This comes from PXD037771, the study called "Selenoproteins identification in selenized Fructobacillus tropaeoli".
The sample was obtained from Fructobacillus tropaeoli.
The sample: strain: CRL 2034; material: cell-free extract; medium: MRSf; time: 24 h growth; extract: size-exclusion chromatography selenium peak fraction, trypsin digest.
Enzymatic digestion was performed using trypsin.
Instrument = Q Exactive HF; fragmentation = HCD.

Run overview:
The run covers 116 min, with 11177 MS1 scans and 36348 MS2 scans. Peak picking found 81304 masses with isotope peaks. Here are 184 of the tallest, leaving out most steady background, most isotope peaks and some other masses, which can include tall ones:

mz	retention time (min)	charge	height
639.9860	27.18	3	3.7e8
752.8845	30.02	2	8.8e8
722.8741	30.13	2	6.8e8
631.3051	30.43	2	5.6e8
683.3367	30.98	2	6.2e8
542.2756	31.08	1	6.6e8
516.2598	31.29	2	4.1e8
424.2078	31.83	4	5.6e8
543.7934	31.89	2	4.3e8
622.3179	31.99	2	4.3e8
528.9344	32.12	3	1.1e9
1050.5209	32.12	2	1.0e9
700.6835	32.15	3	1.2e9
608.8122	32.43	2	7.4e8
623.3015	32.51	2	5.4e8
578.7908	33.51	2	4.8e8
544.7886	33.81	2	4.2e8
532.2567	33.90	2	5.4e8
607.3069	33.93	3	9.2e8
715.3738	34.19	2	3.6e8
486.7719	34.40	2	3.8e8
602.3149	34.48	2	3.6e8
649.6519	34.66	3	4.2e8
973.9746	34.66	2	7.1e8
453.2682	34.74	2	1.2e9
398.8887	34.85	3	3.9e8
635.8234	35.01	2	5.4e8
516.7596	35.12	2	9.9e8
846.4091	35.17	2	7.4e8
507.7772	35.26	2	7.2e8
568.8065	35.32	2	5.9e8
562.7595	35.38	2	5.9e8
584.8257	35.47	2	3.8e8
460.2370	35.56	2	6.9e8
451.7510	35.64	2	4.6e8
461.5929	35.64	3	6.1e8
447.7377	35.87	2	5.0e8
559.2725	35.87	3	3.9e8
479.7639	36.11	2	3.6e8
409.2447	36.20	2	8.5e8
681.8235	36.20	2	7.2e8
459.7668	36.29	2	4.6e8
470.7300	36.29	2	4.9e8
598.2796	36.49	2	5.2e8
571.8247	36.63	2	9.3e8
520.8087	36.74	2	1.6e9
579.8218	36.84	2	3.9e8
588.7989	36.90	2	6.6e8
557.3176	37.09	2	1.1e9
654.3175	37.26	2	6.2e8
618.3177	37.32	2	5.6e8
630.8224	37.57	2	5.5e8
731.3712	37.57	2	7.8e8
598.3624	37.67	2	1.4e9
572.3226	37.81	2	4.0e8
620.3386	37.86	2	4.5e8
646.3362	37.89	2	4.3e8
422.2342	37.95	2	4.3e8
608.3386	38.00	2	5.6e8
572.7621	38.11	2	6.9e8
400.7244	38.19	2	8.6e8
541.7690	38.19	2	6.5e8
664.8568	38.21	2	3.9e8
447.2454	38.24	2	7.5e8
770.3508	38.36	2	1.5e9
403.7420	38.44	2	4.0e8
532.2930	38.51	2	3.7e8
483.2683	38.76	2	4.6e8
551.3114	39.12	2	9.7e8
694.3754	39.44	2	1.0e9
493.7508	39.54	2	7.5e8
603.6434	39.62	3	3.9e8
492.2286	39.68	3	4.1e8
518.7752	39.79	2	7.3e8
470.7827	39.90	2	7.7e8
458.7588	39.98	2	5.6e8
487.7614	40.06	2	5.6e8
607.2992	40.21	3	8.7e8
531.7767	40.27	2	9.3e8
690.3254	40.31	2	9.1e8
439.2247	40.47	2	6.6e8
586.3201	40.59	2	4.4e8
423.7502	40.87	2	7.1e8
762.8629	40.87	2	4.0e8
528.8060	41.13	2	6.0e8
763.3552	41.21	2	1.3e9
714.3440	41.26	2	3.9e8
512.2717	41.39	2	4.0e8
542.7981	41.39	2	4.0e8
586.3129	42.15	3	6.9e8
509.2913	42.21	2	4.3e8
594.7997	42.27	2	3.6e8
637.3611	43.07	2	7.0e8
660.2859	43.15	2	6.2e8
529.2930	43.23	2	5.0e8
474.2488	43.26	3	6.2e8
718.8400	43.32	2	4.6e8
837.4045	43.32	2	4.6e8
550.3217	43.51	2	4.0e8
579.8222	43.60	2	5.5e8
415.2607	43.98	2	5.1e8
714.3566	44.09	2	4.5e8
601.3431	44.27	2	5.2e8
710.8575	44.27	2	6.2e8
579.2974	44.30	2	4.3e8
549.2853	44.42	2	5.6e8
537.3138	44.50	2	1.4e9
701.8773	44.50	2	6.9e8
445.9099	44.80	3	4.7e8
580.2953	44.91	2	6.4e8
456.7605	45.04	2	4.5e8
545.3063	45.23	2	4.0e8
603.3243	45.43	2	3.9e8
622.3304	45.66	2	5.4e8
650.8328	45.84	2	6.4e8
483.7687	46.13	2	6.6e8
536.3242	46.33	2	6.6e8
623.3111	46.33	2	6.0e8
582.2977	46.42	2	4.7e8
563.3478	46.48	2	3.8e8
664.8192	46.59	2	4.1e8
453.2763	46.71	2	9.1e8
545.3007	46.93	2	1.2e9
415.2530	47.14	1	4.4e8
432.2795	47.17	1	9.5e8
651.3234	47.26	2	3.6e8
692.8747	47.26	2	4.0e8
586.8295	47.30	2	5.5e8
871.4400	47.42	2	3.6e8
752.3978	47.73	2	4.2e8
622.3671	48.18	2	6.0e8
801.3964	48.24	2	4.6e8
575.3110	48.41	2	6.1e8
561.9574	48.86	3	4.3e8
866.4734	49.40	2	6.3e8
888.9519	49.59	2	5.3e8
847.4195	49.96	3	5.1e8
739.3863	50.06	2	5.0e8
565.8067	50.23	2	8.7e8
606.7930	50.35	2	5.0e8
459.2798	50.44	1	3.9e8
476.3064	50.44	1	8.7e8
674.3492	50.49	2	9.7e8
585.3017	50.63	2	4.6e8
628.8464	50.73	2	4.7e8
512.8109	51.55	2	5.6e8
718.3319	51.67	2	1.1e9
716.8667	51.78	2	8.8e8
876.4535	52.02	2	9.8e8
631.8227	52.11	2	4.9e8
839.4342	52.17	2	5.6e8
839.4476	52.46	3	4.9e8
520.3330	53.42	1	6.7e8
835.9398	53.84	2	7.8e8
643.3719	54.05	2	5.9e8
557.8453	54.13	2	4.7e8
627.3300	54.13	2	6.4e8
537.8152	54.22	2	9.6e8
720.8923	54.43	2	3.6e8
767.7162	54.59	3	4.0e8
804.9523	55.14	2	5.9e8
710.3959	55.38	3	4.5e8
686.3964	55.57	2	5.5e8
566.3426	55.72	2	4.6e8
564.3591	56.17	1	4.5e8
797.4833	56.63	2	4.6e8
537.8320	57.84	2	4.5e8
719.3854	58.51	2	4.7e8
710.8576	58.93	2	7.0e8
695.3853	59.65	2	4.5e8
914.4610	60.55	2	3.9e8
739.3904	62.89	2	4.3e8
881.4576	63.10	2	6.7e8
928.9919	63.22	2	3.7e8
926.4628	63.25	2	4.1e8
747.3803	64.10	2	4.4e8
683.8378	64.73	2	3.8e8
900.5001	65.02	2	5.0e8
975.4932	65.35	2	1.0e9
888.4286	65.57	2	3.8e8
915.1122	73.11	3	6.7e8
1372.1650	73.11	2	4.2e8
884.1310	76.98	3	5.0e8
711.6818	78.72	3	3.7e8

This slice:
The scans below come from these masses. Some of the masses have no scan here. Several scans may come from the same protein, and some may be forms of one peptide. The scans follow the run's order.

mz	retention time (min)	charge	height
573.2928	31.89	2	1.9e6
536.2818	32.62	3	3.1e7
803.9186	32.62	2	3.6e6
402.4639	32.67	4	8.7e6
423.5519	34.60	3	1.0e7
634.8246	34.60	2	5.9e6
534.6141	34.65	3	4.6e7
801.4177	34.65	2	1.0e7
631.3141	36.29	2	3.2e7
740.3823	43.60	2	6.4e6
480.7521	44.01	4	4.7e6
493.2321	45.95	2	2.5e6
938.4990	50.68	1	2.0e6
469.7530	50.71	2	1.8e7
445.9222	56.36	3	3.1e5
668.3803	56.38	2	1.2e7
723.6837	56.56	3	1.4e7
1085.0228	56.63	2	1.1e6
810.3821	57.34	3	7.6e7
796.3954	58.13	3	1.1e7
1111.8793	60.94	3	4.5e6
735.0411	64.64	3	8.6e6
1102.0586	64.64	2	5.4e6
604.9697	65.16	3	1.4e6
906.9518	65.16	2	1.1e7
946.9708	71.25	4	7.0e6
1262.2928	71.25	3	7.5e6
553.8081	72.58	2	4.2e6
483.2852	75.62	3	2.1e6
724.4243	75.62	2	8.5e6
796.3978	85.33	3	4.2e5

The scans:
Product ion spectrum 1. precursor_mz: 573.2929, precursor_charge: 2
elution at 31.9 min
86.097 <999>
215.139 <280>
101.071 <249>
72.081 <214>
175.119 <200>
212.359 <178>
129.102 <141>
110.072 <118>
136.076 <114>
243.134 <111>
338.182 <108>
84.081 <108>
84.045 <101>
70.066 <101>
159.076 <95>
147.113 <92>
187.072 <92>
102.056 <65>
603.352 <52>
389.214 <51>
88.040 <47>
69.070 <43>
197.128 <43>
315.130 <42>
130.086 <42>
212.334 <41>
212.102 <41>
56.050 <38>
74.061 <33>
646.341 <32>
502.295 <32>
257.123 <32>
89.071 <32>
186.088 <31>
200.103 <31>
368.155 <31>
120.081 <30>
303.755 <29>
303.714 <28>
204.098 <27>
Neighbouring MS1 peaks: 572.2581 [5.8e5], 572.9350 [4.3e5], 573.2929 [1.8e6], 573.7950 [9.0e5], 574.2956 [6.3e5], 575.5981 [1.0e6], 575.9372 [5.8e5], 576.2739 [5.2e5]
Putative peptide: IEDGQTIVDR
Probability correct: 0.70
Source protein: Nicotinamide phosphoribosyltransferase (FTRO_0012270, A0A3F3GWP9), if the peptide is right
Labelled peaks: 72.081: immonium V, 74.061: immonium T, 84.045: immonium E-H2O, 86.097: immonium L/I, 88.040: immonium D, 101.071: immonium Q, 102.056: immonium E, 175.119: y(1), 186.088: int. GQ, 215.139: a(2), 243.134: b(2), 389.214: y(3), 502.295: y(4), 603.352: y(5)

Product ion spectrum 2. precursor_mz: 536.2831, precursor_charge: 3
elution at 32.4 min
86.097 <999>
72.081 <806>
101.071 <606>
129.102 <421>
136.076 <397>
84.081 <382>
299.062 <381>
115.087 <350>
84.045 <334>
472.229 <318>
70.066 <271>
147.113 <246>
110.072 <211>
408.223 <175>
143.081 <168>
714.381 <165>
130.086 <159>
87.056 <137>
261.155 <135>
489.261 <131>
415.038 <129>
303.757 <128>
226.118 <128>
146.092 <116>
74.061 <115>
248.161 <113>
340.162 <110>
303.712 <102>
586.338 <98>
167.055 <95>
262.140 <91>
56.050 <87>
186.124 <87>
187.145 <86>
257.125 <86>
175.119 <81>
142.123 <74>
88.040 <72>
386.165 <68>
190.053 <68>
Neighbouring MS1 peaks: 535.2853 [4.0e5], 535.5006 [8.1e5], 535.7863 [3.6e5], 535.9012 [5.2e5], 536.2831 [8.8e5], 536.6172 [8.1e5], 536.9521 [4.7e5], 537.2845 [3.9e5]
Putative peptide: LTHHLQYPQNIDK
Probability correct: 0.90
Source protein: Nicotinamide phosphoribosyltransferase (FTRO_0012270, A0A3F3GWP9)
Labelled peaks: 70.066: immonium P, 74.061: y(1)^2+, 84.045: immonium Q-NH3, 84.081: immonium K-NH3, 86.097: immonium L/I, 87.056: immonium N, 88.040: immonium D, 101.071: immonium Q, 110.072: immonium H, 129.102: y(1)-H2O, 130.086: y(1)-NH3, 136.076: immonium Y, 147.113: y(1), 187.145: a(2), 262.140: y(2), 340.162: int. PQN, 489.261: b(4), 714.381: y(6)

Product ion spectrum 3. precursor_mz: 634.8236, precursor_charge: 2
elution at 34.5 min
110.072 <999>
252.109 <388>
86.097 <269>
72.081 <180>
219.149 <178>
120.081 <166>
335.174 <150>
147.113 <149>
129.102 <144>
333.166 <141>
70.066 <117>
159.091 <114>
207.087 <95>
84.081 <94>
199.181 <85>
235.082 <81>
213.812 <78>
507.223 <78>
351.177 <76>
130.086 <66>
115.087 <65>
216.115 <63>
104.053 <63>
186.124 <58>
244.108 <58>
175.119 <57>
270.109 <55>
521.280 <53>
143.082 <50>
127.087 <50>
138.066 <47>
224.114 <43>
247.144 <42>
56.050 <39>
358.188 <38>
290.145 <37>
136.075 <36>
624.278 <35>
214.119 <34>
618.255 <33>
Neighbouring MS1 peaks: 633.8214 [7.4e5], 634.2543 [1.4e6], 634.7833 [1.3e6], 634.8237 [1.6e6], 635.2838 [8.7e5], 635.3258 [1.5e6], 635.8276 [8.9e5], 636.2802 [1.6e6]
Putative peptide: HNVGLIQGDGMK
Probability correct: 0.99
Source protein: Nicotinamide phosphoribosyltransferase (FTRO_0012270, A0A3F3GWP9)
Labelled peaks: 72.081: immonium V, 84.081: immonium K-NH3, 86.097: immonium L/I, 104.053: immonium M, 110.072: immonium H, 129.102: y(1)-H2O, 130.086: y(1)-NH3, 147.113: y(1), 186.124: int. NV-CO, 214.119: int. NV, 224.114: a(2), 235.082: b(2)-NH3, 252.109: b(2), 333.166: b(3)-H2O, 335.174: y(3), 351.177: b(3), 507.223: y(5), 521.280: b(5), 618.255: y(6)-NH3

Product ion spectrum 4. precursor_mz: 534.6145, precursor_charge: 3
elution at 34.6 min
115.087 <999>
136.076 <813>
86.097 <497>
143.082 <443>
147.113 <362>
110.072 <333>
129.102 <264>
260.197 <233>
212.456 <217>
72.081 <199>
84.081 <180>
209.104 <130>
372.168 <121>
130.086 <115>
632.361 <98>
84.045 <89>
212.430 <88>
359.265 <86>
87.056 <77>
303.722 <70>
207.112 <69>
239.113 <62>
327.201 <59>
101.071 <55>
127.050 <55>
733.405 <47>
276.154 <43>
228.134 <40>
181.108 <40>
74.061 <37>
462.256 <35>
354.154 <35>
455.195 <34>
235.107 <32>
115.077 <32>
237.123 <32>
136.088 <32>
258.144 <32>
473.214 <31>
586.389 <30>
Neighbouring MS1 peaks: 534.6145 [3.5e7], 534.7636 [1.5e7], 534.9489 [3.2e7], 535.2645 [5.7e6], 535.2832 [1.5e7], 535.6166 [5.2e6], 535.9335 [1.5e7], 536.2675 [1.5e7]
Putative peptide: AAYAHTTDGQNLVIK
Probability correct: 0.90
Source protein: Nicotinamide phosphoribosyltransferase (FTRO_0012270, A0A3F3GWP9)
Labelled peaks: 72.081: immonium V, 74.061: y(1)^2+, 84.045: immonium Q-NH3, 84.081: immonium K-NH3, 86.097: immonium L/I, 87.056: immonium N, 101.071: immonium Q, 110.072: immonium H, 115.087: a(2), 129.102: y(1)-H2O, 130.086: y(1)-NH3, 136.076: immonium Y, 143.082: b(2), 147.113: y(1), 181.108: int. AH-CO, 207.112: int. AY-CO, 209.104: int. AH, 228.134: int. NL, 235.107: int. AY, 239.113: int. HT, 260.197: y(2), 327.201: int. NLV, 359.265: y(3), 372.168: int. YAH, 473.214: int. YAHT, 586.389: y(5)

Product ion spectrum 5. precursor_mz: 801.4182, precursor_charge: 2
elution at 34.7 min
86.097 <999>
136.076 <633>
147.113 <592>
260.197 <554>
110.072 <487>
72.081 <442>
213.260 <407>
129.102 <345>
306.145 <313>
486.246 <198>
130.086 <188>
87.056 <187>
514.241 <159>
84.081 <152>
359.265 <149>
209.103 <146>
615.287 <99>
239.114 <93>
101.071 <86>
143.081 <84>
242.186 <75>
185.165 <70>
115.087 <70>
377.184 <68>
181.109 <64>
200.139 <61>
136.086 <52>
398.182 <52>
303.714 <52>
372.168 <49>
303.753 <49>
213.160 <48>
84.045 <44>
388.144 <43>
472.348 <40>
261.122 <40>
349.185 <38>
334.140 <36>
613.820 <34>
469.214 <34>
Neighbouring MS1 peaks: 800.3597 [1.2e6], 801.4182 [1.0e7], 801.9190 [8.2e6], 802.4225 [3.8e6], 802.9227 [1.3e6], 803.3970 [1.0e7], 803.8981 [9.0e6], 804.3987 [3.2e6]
Same neutral mass as scan 4, at another charge and at about the same time. The peaks in common include that scan's b(2), y(1), y(2) and y(3).
Putative peptide: AAYAHTTDGQNLVIK
Probability correct: 0.99
Source protein: Nicotinamide phosphoribosyltransferase (FTRO_0012270, A0A3F3GWP9)
Labelled peaks: 72.081: immonium V, 84.045: immonium Q-NH3, 84.081: immonium K-NH3, 86.097: immonium L/I, 87.056: immonium N, 101.071: immonium Q, 110.072: immonium H, 115.087: a(2), 129.102: y(1)-H2O, 130.086: y(1)-NH3, 136.076: immonium Y, 143.081: b(2), 147.113: y(1), 181.109: int. AH-CO, 185.165: int. LV-CO, 209.103: int. AH, 213.160: int. LV, 239.114: int. HT, 242.186: y(2)-H2O, 260.197: y(2), 306.145: b(3), 349.185: a(4), 359.265: y(3), 372.168: int. YAH, 377.184: b(4), 472.348: y(4), 486.246: a(5), 514.241: b(5), 615.287: b(6)

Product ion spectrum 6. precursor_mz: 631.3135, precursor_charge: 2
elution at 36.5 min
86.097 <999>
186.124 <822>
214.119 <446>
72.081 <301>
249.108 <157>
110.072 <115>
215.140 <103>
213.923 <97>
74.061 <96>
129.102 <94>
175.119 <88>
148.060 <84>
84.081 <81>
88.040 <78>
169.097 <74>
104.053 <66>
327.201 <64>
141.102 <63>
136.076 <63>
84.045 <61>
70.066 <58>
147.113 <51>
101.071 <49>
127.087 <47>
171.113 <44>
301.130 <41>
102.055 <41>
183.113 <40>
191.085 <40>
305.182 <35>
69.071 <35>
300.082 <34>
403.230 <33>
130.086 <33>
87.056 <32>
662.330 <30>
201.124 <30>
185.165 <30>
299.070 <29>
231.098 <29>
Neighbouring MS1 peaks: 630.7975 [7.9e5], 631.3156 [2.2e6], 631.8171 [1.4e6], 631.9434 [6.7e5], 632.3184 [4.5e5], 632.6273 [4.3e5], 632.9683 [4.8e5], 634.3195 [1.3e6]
Putative peptide: NVIGSEQMVER
Probability correct: 0.98
Source protein: Nicotinamide phosphoribosyltransferase (FTRO_0012270, A0A3F3GWP9)
Labelled peaks: 72.081: immonium V, 84.045: immonium E-H2O, 86.097: immonium L/I, 87.056: a(1), 101.071: immonium Q, 102.055: immonium E, 104.053: immonium M, 171.113: int. IG, 175.119: y(1), 186.124: a(2), 214.119: b(2), 327.201: b(3), 403.230: y(3), 662.330: y(5)

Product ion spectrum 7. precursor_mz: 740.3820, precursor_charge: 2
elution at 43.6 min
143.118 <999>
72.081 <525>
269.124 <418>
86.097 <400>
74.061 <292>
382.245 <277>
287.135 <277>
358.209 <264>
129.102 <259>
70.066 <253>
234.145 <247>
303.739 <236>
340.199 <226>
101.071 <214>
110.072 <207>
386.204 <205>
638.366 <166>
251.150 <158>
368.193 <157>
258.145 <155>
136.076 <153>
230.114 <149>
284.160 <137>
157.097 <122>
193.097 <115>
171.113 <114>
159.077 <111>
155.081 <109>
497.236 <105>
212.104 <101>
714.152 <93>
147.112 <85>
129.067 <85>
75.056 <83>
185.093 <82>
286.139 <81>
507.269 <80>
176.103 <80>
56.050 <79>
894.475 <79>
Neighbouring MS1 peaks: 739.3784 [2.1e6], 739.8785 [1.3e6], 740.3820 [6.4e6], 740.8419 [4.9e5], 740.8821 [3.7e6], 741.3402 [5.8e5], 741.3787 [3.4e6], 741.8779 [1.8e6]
Putative peptide: GATGVEAGAQGGAAHLL
Probability correct: 0.90
Source protein: Nicotinamide phosphoribosyltransferase (FTRO_0012270, A0A3F3GWP9)
Labelled peaks: 72.081: immonium V, 74.061: immonium T, 86.097: immonium L/I, 101.071: a(2), 110.072: immonium H, 129.067: b(2), 129.102: int. GV-CO, 157.097: int. GV, 159.077: int. TG, 212.104: b(3)-H2O, 230.114: b(3), 251.150: int. HL, 258.145: int. TGV, 269.124: b(4)-H2O, 286.139: int. GVE, 287.135: b(4), 358.209: a(5), 368.193: b(5)-H2O, 382.245: y(3), 386.204: b(5), 497.236: b(6)-H2O, 638.366: y(7), 894.475: y(10)

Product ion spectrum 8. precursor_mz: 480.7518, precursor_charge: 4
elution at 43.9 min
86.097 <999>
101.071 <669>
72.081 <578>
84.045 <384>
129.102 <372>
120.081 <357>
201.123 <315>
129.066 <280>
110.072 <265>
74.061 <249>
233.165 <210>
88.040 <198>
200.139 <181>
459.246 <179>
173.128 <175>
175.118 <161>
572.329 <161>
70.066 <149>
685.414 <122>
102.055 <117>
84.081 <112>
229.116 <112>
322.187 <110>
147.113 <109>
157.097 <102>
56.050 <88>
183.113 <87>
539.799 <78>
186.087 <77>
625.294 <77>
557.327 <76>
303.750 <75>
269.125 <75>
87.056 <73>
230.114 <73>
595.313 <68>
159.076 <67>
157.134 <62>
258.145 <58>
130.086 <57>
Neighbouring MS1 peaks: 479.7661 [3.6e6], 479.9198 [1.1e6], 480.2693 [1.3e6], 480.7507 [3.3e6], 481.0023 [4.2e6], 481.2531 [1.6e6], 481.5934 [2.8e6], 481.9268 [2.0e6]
Putative peptide: GATGVEAGAQGGAAHLLHFR
Probability correct: 0.90
Source protein: Nicotinamide phosphoribosyltransferase (FTRO_0012270, A0A3F3GWP9)
Labelled peaks: 72.081: immonium V, 74.061: immonium T, 84.045: immonium E-H2O, 86.097: immonium L/I, 101.071: a(2), 102.055: immonium E, 110.072: immonium H, 120.081: immonium F, 129.066: b(2), 129.102: int. GV-CO, 157.097: int. GV, 159.076: int. TG, 175.118: y(1), 186.087: int. QG, 201.123: int. VE-CO, 229.116: int. VE, 230.114: b(3), 258.145: int. TGV, 269.125: b(4)-H2O, 322.187: y(2), 459.246: y(3), 539.799: y(10)^2+, 572.329: y(4), 595.313: y(11)-NH3^2+, 625.294: b(8)-H2O, 685.414: y(5)

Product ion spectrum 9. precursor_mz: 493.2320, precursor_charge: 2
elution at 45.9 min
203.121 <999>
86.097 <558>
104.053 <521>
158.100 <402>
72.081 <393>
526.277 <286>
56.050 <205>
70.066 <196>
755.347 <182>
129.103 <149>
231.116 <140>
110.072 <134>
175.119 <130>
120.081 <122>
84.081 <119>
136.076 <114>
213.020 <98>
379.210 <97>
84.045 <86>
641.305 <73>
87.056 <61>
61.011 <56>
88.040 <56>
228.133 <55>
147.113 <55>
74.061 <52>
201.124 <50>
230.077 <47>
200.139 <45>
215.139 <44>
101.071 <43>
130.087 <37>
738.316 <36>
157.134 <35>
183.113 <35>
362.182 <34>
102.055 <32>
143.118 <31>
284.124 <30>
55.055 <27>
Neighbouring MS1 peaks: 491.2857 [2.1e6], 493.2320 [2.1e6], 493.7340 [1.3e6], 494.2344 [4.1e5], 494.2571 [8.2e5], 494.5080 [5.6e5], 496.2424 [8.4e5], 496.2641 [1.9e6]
Putative peptide: MVNDFGFR
Probability correct: 0.99
Source protein: Nicotinamide phosphoribosyltransferase (FTRO_0012270, A0A3F3GWP9)
Labelled peaks: 72.081: immonium V, 87.056: immonium N, 88.040: immonium D, 104.053: immonium M, 120.081: immonium F, 175.119: y(1), 203.121: a(2), 230.077: int. ND, 231.116: b(2), 362.182: y(3)-NH3, 379.210: y(3), 526.277: y(4), 641.305: y(5), 738.316: y(6)-NH3, 755.347: y(6)

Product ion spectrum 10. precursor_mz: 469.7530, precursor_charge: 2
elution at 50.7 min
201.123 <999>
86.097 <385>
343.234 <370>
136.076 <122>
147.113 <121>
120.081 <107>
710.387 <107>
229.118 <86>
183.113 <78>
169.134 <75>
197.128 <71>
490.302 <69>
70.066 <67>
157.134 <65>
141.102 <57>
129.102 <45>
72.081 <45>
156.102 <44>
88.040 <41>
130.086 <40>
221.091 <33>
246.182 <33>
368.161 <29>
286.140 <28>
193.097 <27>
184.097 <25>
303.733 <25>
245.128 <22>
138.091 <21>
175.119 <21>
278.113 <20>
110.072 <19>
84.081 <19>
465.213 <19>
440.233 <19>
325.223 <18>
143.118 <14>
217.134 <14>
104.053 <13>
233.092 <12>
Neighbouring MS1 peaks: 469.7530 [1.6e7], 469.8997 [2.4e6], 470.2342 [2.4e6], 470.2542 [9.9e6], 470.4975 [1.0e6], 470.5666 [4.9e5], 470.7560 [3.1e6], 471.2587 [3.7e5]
Putative peptide: DLGYFPVK
Probability correct: 0.99
Source protein: Nicotinamide phosphoribosyltransferase (FTRO_0012270, A0A3F3GWP9)
Labelled peaks: 70.066: immonium P, 72.081: immonium V, 84.081: immonium K-NH3, 86.097: immonium L/I, 88.040: a(1), 120.081: immonium F, 129.102: y(1)-H2O, 130.086: y(1)-NH3, 136.076: immonium Y, 147.113: y(1), 169.134: int. PV-CO, 193.097: int. GY-CO, 197.128: int. PV, 201.123: a(2), 217.134: int. FP-CO, 221.091: int. GY, 229.118: b(2), 245.128: int. FP, 246.182: y(2), 286.140: b(3), 325.223: y(3)-H2O, 343.234: y(3), 368.161: int. GYF, 465.213: int. GYFP, 490.302: y(4), 710.387: y(6)

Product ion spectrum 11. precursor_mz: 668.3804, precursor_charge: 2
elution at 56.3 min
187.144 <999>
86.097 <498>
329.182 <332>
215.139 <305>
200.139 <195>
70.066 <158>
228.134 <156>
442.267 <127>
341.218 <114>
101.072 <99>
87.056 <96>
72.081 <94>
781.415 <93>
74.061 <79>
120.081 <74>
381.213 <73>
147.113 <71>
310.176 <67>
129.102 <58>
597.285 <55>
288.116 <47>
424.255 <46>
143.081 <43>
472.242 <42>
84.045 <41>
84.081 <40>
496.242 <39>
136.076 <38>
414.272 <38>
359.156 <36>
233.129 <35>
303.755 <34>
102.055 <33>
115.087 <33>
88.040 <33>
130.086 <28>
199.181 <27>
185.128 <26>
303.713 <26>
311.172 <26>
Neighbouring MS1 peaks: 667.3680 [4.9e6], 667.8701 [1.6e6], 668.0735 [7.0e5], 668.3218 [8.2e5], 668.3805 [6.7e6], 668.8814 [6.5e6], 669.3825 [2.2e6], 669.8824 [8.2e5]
Putative peptide: TINLILATDAYK
Probability correct: 0.99
Source protein: Nicotinamide phosphoribosyltransferase (FTRO_0012270, A0A3F3GWP9)
Labelled peaks: 74.061: a(1), 84.081: immonium K-NH3, 86.097: immonium L/I, 87.056: immonium N, 88.040: immonium D, 129.102: y(1)-H2O, 130.086: y(1)-NH3, 136.076: immonium Y, 147.113: y(1), 185.128: int. LA, 187.144: a(2), 200.139: int. IN-CO, 215.139: b(2), 228.134: int. IN, 310.176: y(2), 311.172: b(3)-H2O, 329.182: b(3), 341.218: int. INL, 359.156: int. ATDA, 381.213: y(3), 414.272: a(4), 424.255: b(4)-H2O, 442.267: b(4), 496.242: y(4), 597.285: y(5), 781.415: y(7)

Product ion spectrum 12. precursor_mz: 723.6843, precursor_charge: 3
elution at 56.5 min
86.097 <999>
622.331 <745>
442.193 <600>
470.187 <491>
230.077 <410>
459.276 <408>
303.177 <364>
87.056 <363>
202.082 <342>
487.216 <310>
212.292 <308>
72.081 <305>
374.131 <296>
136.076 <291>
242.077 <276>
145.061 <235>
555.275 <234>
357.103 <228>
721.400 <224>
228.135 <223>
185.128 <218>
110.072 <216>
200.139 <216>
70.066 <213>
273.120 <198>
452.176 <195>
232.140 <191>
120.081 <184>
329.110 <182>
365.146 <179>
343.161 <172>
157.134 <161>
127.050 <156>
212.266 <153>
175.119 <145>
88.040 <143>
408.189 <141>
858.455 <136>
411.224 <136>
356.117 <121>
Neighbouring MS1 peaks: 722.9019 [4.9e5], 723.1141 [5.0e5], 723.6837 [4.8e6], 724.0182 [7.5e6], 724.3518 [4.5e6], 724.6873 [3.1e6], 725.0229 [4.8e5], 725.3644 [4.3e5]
Putative peptide: GSDNLLASNYFEHVYGVAGR
Probability correct: 0.99
Source protein: Nicotinamide phosphoribosyltransferase (FTRO_0012270, A0A3F3GWP9)
Labelled peaks: 72.081: immonium V, 86.097: immonium L/I, 87.056: immonium N, 88.040: immonium D, 110.072: immonium H, 120.081: immonium F, 127.050: b(2)-H2O, 136.076: immonium Y, 145.061: b(2), 157.134: int. LA-CO, 175.119: y(1), 185.128: int. LA, 200.139: int. NL-CO, 202.082: int. SN, 228.135: int. NL, 230.077: int. DN, 232.140: y(2), 242.077: b(3)-H2O, 273.120: int. ASN, 303.177: y(3), 343.161: int. DNL, 356.117: b(4)-H2O, 357.103: b(4)-NH3, 365.146: int. SNY, 374.131: b(4), 470.187: b(5)-NH3, 487.216: b(5), 622.331: y(6), 721.400: y(7), 858.455: y(8)

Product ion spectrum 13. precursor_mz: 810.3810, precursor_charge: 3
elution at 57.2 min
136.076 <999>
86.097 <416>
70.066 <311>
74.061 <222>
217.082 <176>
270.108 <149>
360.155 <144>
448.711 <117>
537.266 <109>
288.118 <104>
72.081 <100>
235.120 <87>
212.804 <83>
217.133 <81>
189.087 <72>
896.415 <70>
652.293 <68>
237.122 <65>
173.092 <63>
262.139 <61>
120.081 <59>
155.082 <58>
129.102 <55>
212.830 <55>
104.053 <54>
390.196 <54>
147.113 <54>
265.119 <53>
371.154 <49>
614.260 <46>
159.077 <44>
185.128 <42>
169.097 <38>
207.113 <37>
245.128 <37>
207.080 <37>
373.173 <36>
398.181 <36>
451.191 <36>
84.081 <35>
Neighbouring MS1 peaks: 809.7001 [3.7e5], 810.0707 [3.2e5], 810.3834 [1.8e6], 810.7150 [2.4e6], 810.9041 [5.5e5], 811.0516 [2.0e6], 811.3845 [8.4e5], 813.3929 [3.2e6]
Putative peptide: SESFTGEFQLAQQEVMAVANDK
Probability correct: 0.60
Source protein: biotin carboxylase (R53137_KAKDMLNK_00022, A0ABM9ML69), if the peptide is right
Labelled peaks: 72.081: immonium V, 74.061: y(1)^2+, 84.081: immonium K-NH3, 86.097: immonium L/I, 104.053: immonium M, 120.081: immonium F, 129.102: y(1)-H2O, 147.113: y(1), 189.087: a(2), 217.082: b(2), 262.139: y(2), 270.108: int. TGE-H2O, 288.118: int. TGE

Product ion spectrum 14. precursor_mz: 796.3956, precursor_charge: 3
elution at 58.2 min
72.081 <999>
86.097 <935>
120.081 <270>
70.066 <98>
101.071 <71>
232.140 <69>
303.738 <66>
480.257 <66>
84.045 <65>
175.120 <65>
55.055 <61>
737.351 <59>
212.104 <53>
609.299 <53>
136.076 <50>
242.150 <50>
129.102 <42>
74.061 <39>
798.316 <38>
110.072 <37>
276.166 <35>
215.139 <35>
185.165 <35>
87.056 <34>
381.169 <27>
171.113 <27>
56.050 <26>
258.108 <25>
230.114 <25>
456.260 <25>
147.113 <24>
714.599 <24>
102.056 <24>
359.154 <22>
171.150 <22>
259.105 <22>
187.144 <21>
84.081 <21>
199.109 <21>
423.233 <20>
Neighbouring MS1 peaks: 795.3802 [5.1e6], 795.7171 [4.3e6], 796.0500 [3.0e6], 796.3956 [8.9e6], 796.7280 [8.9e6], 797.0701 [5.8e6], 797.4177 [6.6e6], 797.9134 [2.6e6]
Putative peptide: HGWSTDNLVVGSGGGLLQEGFTR
Probability correct: 0.90
Source protein: Nicotinamide phosphoribosyltransferase (FTRO_0012270, A0A3F3GWP9)
Labelled peaks: 72.081: immonium V, 74.061: immonium T, 84.045: immonium E-H2O, 86.097: immonium L/I, 87.056: immonium N, 101.071: immonium Q, 102.056: immonium E, 110.072: immonium H, 120.081: immonium F, 171.113: int. GL, 175.120: y(1), 230.114: int. QE-CO, 242.150: int. LQ, 258.108: int. QE, 259.105: int. GSGG, 276.166: y(2), 381.169: b(3), 423.233: y(3), 480.257: y(4), 609.299: y(5), 737.351: y(6), 798.316: b(7)

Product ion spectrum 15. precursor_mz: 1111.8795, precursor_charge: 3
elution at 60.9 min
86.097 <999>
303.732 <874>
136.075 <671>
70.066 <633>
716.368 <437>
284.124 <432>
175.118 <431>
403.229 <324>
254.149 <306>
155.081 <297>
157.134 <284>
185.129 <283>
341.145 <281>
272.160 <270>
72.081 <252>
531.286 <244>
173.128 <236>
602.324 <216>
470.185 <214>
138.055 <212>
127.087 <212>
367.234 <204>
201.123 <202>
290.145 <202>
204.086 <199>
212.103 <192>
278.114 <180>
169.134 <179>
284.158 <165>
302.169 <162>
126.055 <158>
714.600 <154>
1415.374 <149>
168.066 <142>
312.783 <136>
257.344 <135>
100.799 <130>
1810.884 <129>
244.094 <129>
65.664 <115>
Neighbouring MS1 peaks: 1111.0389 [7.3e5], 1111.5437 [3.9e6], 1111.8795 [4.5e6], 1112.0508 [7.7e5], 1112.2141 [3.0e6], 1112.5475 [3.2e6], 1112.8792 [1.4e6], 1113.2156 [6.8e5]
Putative peptide: ALSIWATEHSVATAYGPGEGELNYVNAQLDR at M+1
Probability correct: 0.90
Source protein: Nicotinamide phosphoribosyltransferase (FTRO_0012270, A0A3F3GWP9)
Labelled peaks: 70.066: immonium P, 72.081: immonium V, 86.097: immonium L/I, 127.087: int. GP-CO, 136.075: immonium Y, 155.081: int. GP, 157.134: a(2), 173.128: int. LS-CO, 175.118: y(1), 185.129: b(2), 201.123: int. LS, 212.103: int. GPG, 244.094: int. GEG, 254.149: b(3)-H2O, 272.160: b(3), 278.114: int. NY, 284.124: int. PGE, 290.145: y(2), 341.145: int. GPGE, 367.234: b(4)-H2O, 403.229: y(3), 470.185: int. PGEGE, 531.286: y(4), 602.324: y(5), 716.368: y(6)

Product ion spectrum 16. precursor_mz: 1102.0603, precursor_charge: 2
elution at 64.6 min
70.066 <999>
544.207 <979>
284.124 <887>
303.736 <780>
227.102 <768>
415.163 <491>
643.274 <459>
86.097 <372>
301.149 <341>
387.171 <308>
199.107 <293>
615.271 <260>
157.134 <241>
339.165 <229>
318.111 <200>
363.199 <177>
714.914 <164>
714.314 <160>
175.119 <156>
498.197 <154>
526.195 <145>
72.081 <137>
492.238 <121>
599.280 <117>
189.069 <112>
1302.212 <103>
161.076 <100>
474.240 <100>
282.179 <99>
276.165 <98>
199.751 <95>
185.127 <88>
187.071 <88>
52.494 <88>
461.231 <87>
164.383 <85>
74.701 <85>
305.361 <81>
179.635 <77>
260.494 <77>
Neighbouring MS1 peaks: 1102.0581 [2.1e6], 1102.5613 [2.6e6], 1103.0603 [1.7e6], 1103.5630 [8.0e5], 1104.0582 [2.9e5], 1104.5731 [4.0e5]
Putative peptide: ALPEGMEVPAGNALFTLESTR
Probability correct: 0.90
Source protein: Nicotinamide phosphoribosyltransferase (FTRO_0012270, A0A3F3GWP9)
Labelled peaks: 70.066: immonium P, 72.081: immonium V, 86.097: immonium L/I, 157.134: a(2), 175.119: y(1), 185.127: b(2), 276.165: y(2), 282.179: b(3), 284.124: int. PEG, 318.111: int. EGM, 363.199: y(3), 415.163: int. PEGM, 492.238: y(4), 544.207: int. PEGME, 599.280: b(6), 643.274: int. PEGMEV

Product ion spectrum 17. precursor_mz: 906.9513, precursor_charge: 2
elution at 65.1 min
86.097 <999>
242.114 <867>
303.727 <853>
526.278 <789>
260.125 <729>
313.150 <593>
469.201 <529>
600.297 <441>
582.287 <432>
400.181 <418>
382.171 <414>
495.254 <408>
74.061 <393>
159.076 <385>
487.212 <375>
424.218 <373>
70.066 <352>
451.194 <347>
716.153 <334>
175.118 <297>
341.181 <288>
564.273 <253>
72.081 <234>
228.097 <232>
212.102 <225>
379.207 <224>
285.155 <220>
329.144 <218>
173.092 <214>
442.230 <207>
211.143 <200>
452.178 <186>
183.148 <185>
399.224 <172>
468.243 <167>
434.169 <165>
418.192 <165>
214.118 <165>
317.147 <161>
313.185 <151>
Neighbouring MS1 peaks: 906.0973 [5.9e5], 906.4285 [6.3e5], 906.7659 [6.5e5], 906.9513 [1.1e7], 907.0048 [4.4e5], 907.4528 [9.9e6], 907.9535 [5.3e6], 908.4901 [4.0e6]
Relative to scan 9, the neutral mass is about 827.44 Da heavier. The peaks in common include scan 9's y(1), y(3) and y(4).
Putative peptide: TGTASSLPLMVNDFGFR
Probability correct: 0.90
Source protein: Nicotinamide phosphoribosyltransferase (FTRO_0012270, A0A3F3GWP9)
Labelled peaks: 70.066: immonium P, 72.081: immonium V, 74.061: a(1), 86.097: immonium L/I, 159.076: b(2), 173.092: int. TA, 175.118: y(1), 183.148: int. LP-CO, 211.143: int. LP, 214.118: int. VN, 242.114: b(3)-H2O, 260.125: b(3), 313.150: b(4)-H2O, 317.147: int. GTAS, 329.144: int. VND, 379.207: y(3), 400.181: b(5)-H2O, 418.192: b(5), 434.169: int. NDFG, 487.212: b(6)-H2O, 526.278: y(4), 600.297: b(7)-H2O

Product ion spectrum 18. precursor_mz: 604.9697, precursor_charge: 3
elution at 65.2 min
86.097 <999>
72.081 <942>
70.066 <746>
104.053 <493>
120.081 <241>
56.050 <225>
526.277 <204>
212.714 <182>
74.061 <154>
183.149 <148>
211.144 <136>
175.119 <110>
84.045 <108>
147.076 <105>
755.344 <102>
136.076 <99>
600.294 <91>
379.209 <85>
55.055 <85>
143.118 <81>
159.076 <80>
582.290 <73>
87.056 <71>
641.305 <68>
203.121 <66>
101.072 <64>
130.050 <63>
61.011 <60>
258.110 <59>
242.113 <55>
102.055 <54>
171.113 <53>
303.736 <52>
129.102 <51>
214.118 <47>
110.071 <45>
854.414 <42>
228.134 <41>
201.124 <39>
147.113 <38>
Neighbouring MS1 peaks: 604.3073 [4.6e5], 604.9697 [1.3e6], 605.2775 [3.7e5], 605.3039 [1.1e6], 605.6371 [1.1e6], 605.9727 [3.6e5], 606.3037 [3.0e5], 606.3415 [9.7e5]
Same neutral mass as scan 17, in a different charge state and at about the same time. The peaks in common include scan 17's b(2), y(1), y(3) and y(4).
Putative peptide: TGTASSLPLMVNDFGFR
Probability correct: 0.90
Source protein: Nicotinamide phosphoribosyltransferase (FTRO_0012270, A0A3F3GWP9)
Labelled peaks: 70.066: immonium P, 72.081: immonium V, 74.061: a(1), 86.097: immonium L/I, 87.056: immonium N, 104.053: immonium M, 120.081: immonium F, 159.076: b(2), 175.119: y(1), 183.149: int. LP-CO, 201.124: int. SL, 211.144: int. LP, 214.118: int. VN, 242.113: b(3)-H2O, 379.209: y(3), 526.277: y(4), 600.294: b(7)-H2O, 641.305: y(5), 755.344: y(6), 854.414: y(7)

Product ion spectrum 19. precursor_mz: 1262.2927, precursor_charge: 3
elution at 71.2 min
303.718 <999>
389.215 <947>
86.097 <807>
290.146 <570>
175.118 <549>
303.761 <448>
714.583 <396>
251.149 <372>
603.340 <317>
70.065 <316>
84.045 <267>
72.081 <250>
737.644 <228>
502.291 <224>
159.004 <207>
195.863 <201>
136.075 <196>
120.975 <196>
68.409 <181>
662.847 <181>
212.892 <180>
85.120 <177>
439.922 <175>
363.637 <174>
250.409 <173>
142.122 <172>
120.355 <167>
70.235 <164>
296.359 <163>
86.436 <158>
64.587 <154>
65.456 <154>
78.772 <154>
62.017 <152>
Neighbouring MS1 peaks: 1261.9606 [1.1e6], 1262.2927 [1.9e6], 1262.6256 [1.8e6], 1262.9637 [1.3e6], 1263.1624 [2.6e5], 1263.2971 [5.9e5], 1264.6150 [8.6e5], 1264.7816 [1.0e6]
Putative peptide: IHTVSVDEPGQDLLQTVYEDGQLTIEDGQTIVDR at M+1
Probability correct: 0.55
Source protein: Nicotinamide phosphoribosyltransferase (FTRO_0012270, A0A3F3GWP9), if the peptide is right
Labelled peaks: 70.065: immonium P, 72.081: immonium V, 84.045: immonium E-H2O, 86.097: immonium L/I, 136.075: immonium Y, 175.118: y(1), 251.149: b(2), 290.146: y(2), 389.215: y(3), 502.291: y(4), 603.340: y(5)

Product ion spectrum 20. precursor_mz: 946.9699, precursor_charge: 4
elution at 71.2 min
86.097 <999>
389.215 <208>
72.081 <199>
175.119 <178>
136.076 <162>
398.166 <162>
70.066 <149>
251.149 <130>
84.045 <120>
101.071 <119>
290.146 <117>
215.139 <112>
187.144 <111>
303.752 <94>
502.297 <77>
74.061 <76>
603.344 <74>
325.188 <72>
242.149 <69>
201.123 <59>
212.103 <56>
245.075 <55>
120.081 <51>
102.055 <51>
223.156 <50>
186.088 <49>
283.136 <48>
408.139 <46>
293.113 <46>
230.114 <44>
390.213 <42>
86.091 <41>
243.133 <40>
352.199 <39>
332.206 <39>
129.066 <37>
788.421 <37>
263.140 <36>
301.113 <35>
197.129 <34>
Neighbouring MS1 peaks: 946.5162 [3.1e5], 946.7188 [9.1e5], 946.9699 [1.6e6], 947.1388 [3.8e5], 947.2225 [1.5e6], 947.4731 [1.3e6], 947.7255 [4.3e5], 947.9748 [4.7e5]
Putative peptide: IHTVSVDEPGQDLLQTVYEDGQLTIEDGQTIVDR at M+1
Probability correct: 0.60
Source protein: Nicotinamide phosphoribosyltransferase (FTRO_0012270, A0A3F3GWP9), if the peptide is right
Labelled peaks: 70.066: immonium P, 72.081: immonium V, 74.061: immonium T, 84.045: immonium E-H2O, 86.097: immonium L/I, 101.071: immonium Q, 102.055: immonium E, 136.076: immonium Y, 175.119: y(1), 186.088: int. GQ, 187.144: int. LT-CO, 197.129: int. LT-H2O, 201.123: int. TV, 212.103: int. QT-H2O, 215.139: int. LT, 223.156: a(2), 230.114: int. QT, 242.149: int. LQ, 243.133: int. IE, 245.075: int. DE, 251.149: b(2), 263.140: int. VY, 290.146: y(2), 293.113: int. YE, 301.113: int. GQD, 352.199: b(3), 389.215: y(3), 398.166: int. PGQD, 408.139: int. YED, 502.297: y(4), 603.344: y(5), 788.421: y(7)

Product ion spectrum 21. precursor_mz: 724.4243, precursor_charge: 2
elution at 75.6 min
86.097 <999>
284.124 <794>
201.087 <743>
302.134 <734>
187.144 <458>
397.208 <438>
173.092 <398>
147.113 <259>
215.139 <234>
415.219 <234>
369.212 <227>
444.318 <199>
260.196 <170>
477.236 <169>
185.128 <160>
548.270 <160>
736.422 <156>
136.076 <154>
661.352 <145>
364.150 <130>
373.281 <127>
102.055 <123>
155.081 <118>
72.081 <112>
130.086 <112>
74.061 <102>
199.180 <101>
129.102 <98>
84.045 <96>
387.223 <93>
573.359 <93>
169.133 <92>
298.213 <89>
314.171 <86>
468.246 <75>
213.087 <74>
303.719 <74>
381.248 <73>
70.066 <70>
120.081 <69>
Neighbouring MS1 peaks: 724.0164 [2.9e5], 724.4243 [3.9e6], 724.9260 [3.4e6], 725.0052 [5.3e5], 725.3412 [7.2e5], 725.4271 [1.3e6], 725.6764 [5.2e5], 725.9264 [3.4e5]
Putative peptide: AETIIALYEALIK
Probability correct: 0.99
Source protein: Nicotinamide phosphoribosyltransferase (FTRO_0012270, A0A3F3GWP9)
Labelled peaks: 74.061: immonium T, 84.045: immonium E-H2O, 86.097: immonium L/I, 102.055: immonium E, 129.102: y(1)-H2O, 130.086: y(1)-NH3, 136.076: immonium Y, 147.113: y(1), 173.092: a(2), 185.128: int. IA, 187.144: int. TI-CO, 201.087: b(2), 215.139: int. TI, 260.196: y(2), 284.124: b(3)-H2O, 298.213: int. IIA, 302.134: b(3), 314.171: int. EAL, 364.150: int. YEA, 373.281: y(3), 387.223: a(4), 397.208: b(4)-H2O, 415.219: b(4), 444.318: y(4), 477.236: int. ALYE, 573.359: y(5), 736.422: y(6)

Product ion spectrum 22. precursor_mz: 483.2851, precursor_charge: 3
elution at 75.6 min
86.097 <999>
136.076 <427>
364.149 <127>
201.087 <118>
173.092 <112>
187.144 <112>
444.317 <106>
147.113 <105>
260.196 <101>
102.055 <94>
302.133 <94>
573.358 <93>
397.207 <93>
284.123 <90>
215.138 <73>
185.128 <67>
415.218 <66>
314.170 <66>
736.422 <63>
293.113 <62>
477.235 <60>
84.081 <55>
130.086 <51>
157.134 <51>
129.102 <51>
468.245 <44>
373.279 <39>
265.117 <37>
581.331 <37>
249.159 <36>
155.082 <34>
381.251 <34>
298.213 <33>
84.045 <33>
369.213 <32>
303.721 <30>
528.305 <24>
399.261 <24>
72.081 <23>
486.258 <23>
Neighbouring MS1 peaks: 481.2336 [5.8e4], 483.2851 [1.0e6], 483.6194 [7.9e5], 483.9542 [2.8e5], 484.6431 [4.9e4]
Same neutral mass as scan 21, at another charge and at about the same time. Recurring here: that scan's b(3), b(4), y(1), y(2), y(3), y(4), y(5) and y(6).
Putative peptide: AETIIALYEALIK
Probability correct: 0.99
Source protein: Nicotinamide phosphoribosyltransferase (FTRO_0012270, A0A3F3GWP9)
Labelled peaks: 84.045: immonium E-H2O, 84.081: immonium K-NH3, 86.097: immonium L/I, 102.055: immonium E, 129.102: y(1)-H2O, 130.086: y(1)-NH3, 136.076: immonium Y, 147.113: y(1), 157.134: int. IA-CO, 173.092: a(2), 185.128: int. IA, 187.144: y(3)^2+, 201.087: b(2), 215.138: int. TI, 260.196: y(2), 265.117: int. YE-CO, 284.123: b(3)-H2O, 293.113: int. YE, 298.213: int. IIA, 302.133: b(3), 314.170: int. EAL, 364.149: int. YEA, 373.279: y(3), 397.207: b(4)-H2O, 399.261: int. TIIA, 415.218: b(4), 444.317: y(4), 477.235: int. ALYE, 528.305: b(5), 573.358: y(5), 581.331: b(6)-H2O, 736.422: y(6)

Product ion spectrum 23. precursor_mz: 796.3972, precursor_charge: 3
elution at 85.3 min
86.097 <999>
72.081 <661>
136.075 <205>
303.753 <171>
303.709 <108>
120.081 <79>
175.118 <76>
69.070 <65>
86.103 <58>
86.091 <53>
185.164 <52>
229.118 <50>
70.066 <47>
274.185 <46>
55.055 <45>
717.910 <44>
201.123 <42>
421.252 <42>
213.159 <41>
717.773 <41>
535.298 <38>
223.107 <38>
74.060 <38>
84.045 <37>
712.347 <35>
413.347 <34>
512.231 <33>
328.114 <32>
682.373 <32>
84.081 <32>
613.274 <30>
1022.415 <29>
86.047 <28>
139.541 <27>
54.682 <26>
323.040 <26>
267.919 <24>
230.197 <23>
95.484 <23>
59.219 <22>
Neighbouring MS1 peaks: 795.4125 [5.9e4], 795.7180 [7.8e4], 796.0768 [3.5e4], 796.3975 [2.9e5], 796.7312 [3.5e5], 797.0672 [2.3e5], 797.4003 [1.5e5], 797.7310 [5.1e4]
Putative peptide: TPDDALVSIVIDSYDTFNFVR
Probability correct: 0.90
Source protein: Nicotinamide phosphoribosyltransferase (FTRO_0012270, A0A3F3GWP9)
Labelled peaks: 70.066: immonium P, 72.081: immonium V, 74.060: a(1), 86.097: immonium L/I, 120.081: immonium F, 136.075: immonium Y, 175.118: y(1), 185.164: int. LV-CO, 201.123: int. SI, 213.159: int. LV, 229.118: int. ID, 274.185: y(2), 328.114: int. PDD, 421.252: y(3), 512.231: int. PDDAL, 535.298: y(4), 613.274: b(6), 682.373: y(5), 712.347: b(7)

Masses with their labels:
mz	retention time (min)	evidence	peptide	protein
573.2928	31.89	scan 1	IEDGQTIVDR (uncertain)	Nicotinamide phosphoribosyltransferase (A0A3F3GWP9), if the peptide is right
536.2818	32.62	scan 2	LTHHLQYPQNIDK	Nicotinamide phosphoribosyltransferase (A0A3F3GWP9)
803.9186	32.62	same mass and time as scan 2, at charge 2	LTHHLQYPQNIDK	Nicotinamide phosphoribosyltransferase (A0A3F3GWP9)
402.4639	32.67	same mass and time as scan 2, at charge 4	LTHHLQYPQNIDK	Nicotinamide phosphoribosyltransferase (A0A3F3GWP9)
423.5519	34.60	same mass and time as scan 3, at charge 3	HNVGLIQGDGMK	Nicotinamide phosphoribosyltransferase (A0A3F3GWP9)
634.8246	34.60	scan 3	HNVGLIQGDGMK	Nicotinamide phosphoribosyltransferase (A0A3F3GWP9)
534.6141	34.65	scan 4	AAYAHTTDGQNLVIK	Nicotinamide phosphoribosyltransferase (A0A3F3GWP9)
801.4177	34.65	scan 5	AAYAHTTDGQNLVIK	Nicotinamide phosphoribosyltransferase (A0A3F3GWP9)
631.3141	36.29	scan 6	NVIGSEQMVER	Nicotinamide phosphoribosyltransferase (A0A3F3GWP9)
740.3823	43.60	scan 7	GATGVEAGAQGGAAHLL	Nicotinamide phosphoribosyltransferase (A0A3F3GWP9)
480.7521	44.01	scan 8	GATGVEAGAQGGAAHLLHFR	Nicotinamide phosphoribosyltransferase (A0A3F3GWP9)
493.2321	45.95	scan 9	MVNDFGFR	Nicotinamide phosphoribosyltransferase (A0A3F3GWP9)
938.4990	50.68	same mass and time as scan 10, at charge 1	DLGYFPVK	Nicotinamide phosphoribosyltransferase (A0A3F3GWP9)
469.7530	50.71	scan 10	DLGYFPVK	Nicotinamide phosphoribosyltransferase (A0A3F3GWP9)
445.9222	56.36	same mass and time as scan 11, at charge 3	TINLILATDAYK	Nicotinamide phosphoribosyltransferase (A0A3F3GWP9)
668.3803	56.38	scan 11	TINLILATDAYK	Nicotinamide phosphoribosyltransferase (A0A3F3GWP9)
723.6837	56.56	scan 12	GSDNLLASNYFEHVYGVAGR	Nicotinamide phosphoribosyltransferase (A0A3F3GWP9)
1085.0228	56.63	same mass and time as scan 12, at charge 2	GSDNLLASNYFEHVYGVAGR	Nicotinamide phosphoribosyltransferase (A0A3F3GWP9)
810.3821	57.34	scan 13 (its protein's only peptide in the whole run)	SESFTGEFQLAQQEVMAVANDK (uncertain)	biotin carboxylase (A0ABM9ML69), if the peptide is right (rests on one peptide)
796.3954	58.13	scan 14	HGWSTDNLVVGSGGGLLQEGFTR	Nicotinamide phosphoribosyltransferase (A0A3F3GWP9)
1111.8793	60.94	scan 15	ALSIWATEHSVATAYGPGEGELNYVNAQLDR at M+1	Nicotinamide phosphoribosyltransferase (A0A3F3GWP9)
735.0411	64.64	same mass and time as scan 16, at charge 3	ALPEGMEVPAGNALFTLESTR	Nicotinamide phosphoribosyltransferase (A0A3F3GWP9)
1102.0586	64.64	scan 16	ALPEGMEVPAGNALFTLESTR	Nicotinamide phosphoribosyltransferase (A0A3F3GWP9)
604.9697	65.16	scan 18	TGTASSLPLMVNDFGFR	Nicotinamide phosphoribosyltransferase (A0A3F3GWP9)
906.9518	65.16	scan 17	TGTASSLPLMVNDFGFR	Nicotinamide phosphoribosyltransferase (A0A3F3GWP9)
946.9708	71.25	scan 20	IHTVSVDEPGQDLLQTVYEDGQLTIEDGQTIVDR at M+1 (uncertain)	Nicotinamide phosphoribosyltransferase (A0A3F3GWP9), if the peptide is right
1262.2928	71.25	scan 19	IHTVSVDEPGQDLLQTVYEDGQLTIEDGQTIVDR at M+1 (uncertain)	Nicotinamide phosphoribosyltransferase (A0A3F3GWP9), if the peptide is right
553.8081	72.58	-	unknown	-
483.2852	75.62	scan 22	AETIIALYEALIK	Nicotinamide phosphoribosyltransferase (A0A3F3GWP9)
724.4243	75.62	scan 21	AETIIALYEALIK	Nicotinamide phosphoribosyltransferase (A0A3F3GWP9)
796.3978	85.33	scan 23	TPDDALVSIVIDSYDTFNFVR	Nicotinamide phosphoribosyltransferase (A0A3F3GWP9)

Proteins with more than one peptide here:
- Scans 2, 3, 4, 5, 6, 7, 8, 9, 10, 11, 12, 14, 15, 16, 17, 18, 21, 22 and 23: 16 peptides of Nicotinamide phosphoribosyltransferase (FTRO_0012270, A0A3F3GWP9). These scans cover residues 2-26, 91-98, 101-121, 162-281, 327-374 and 383-397 of its 463 residues. Scans 1, 19 and 20 may belong here too.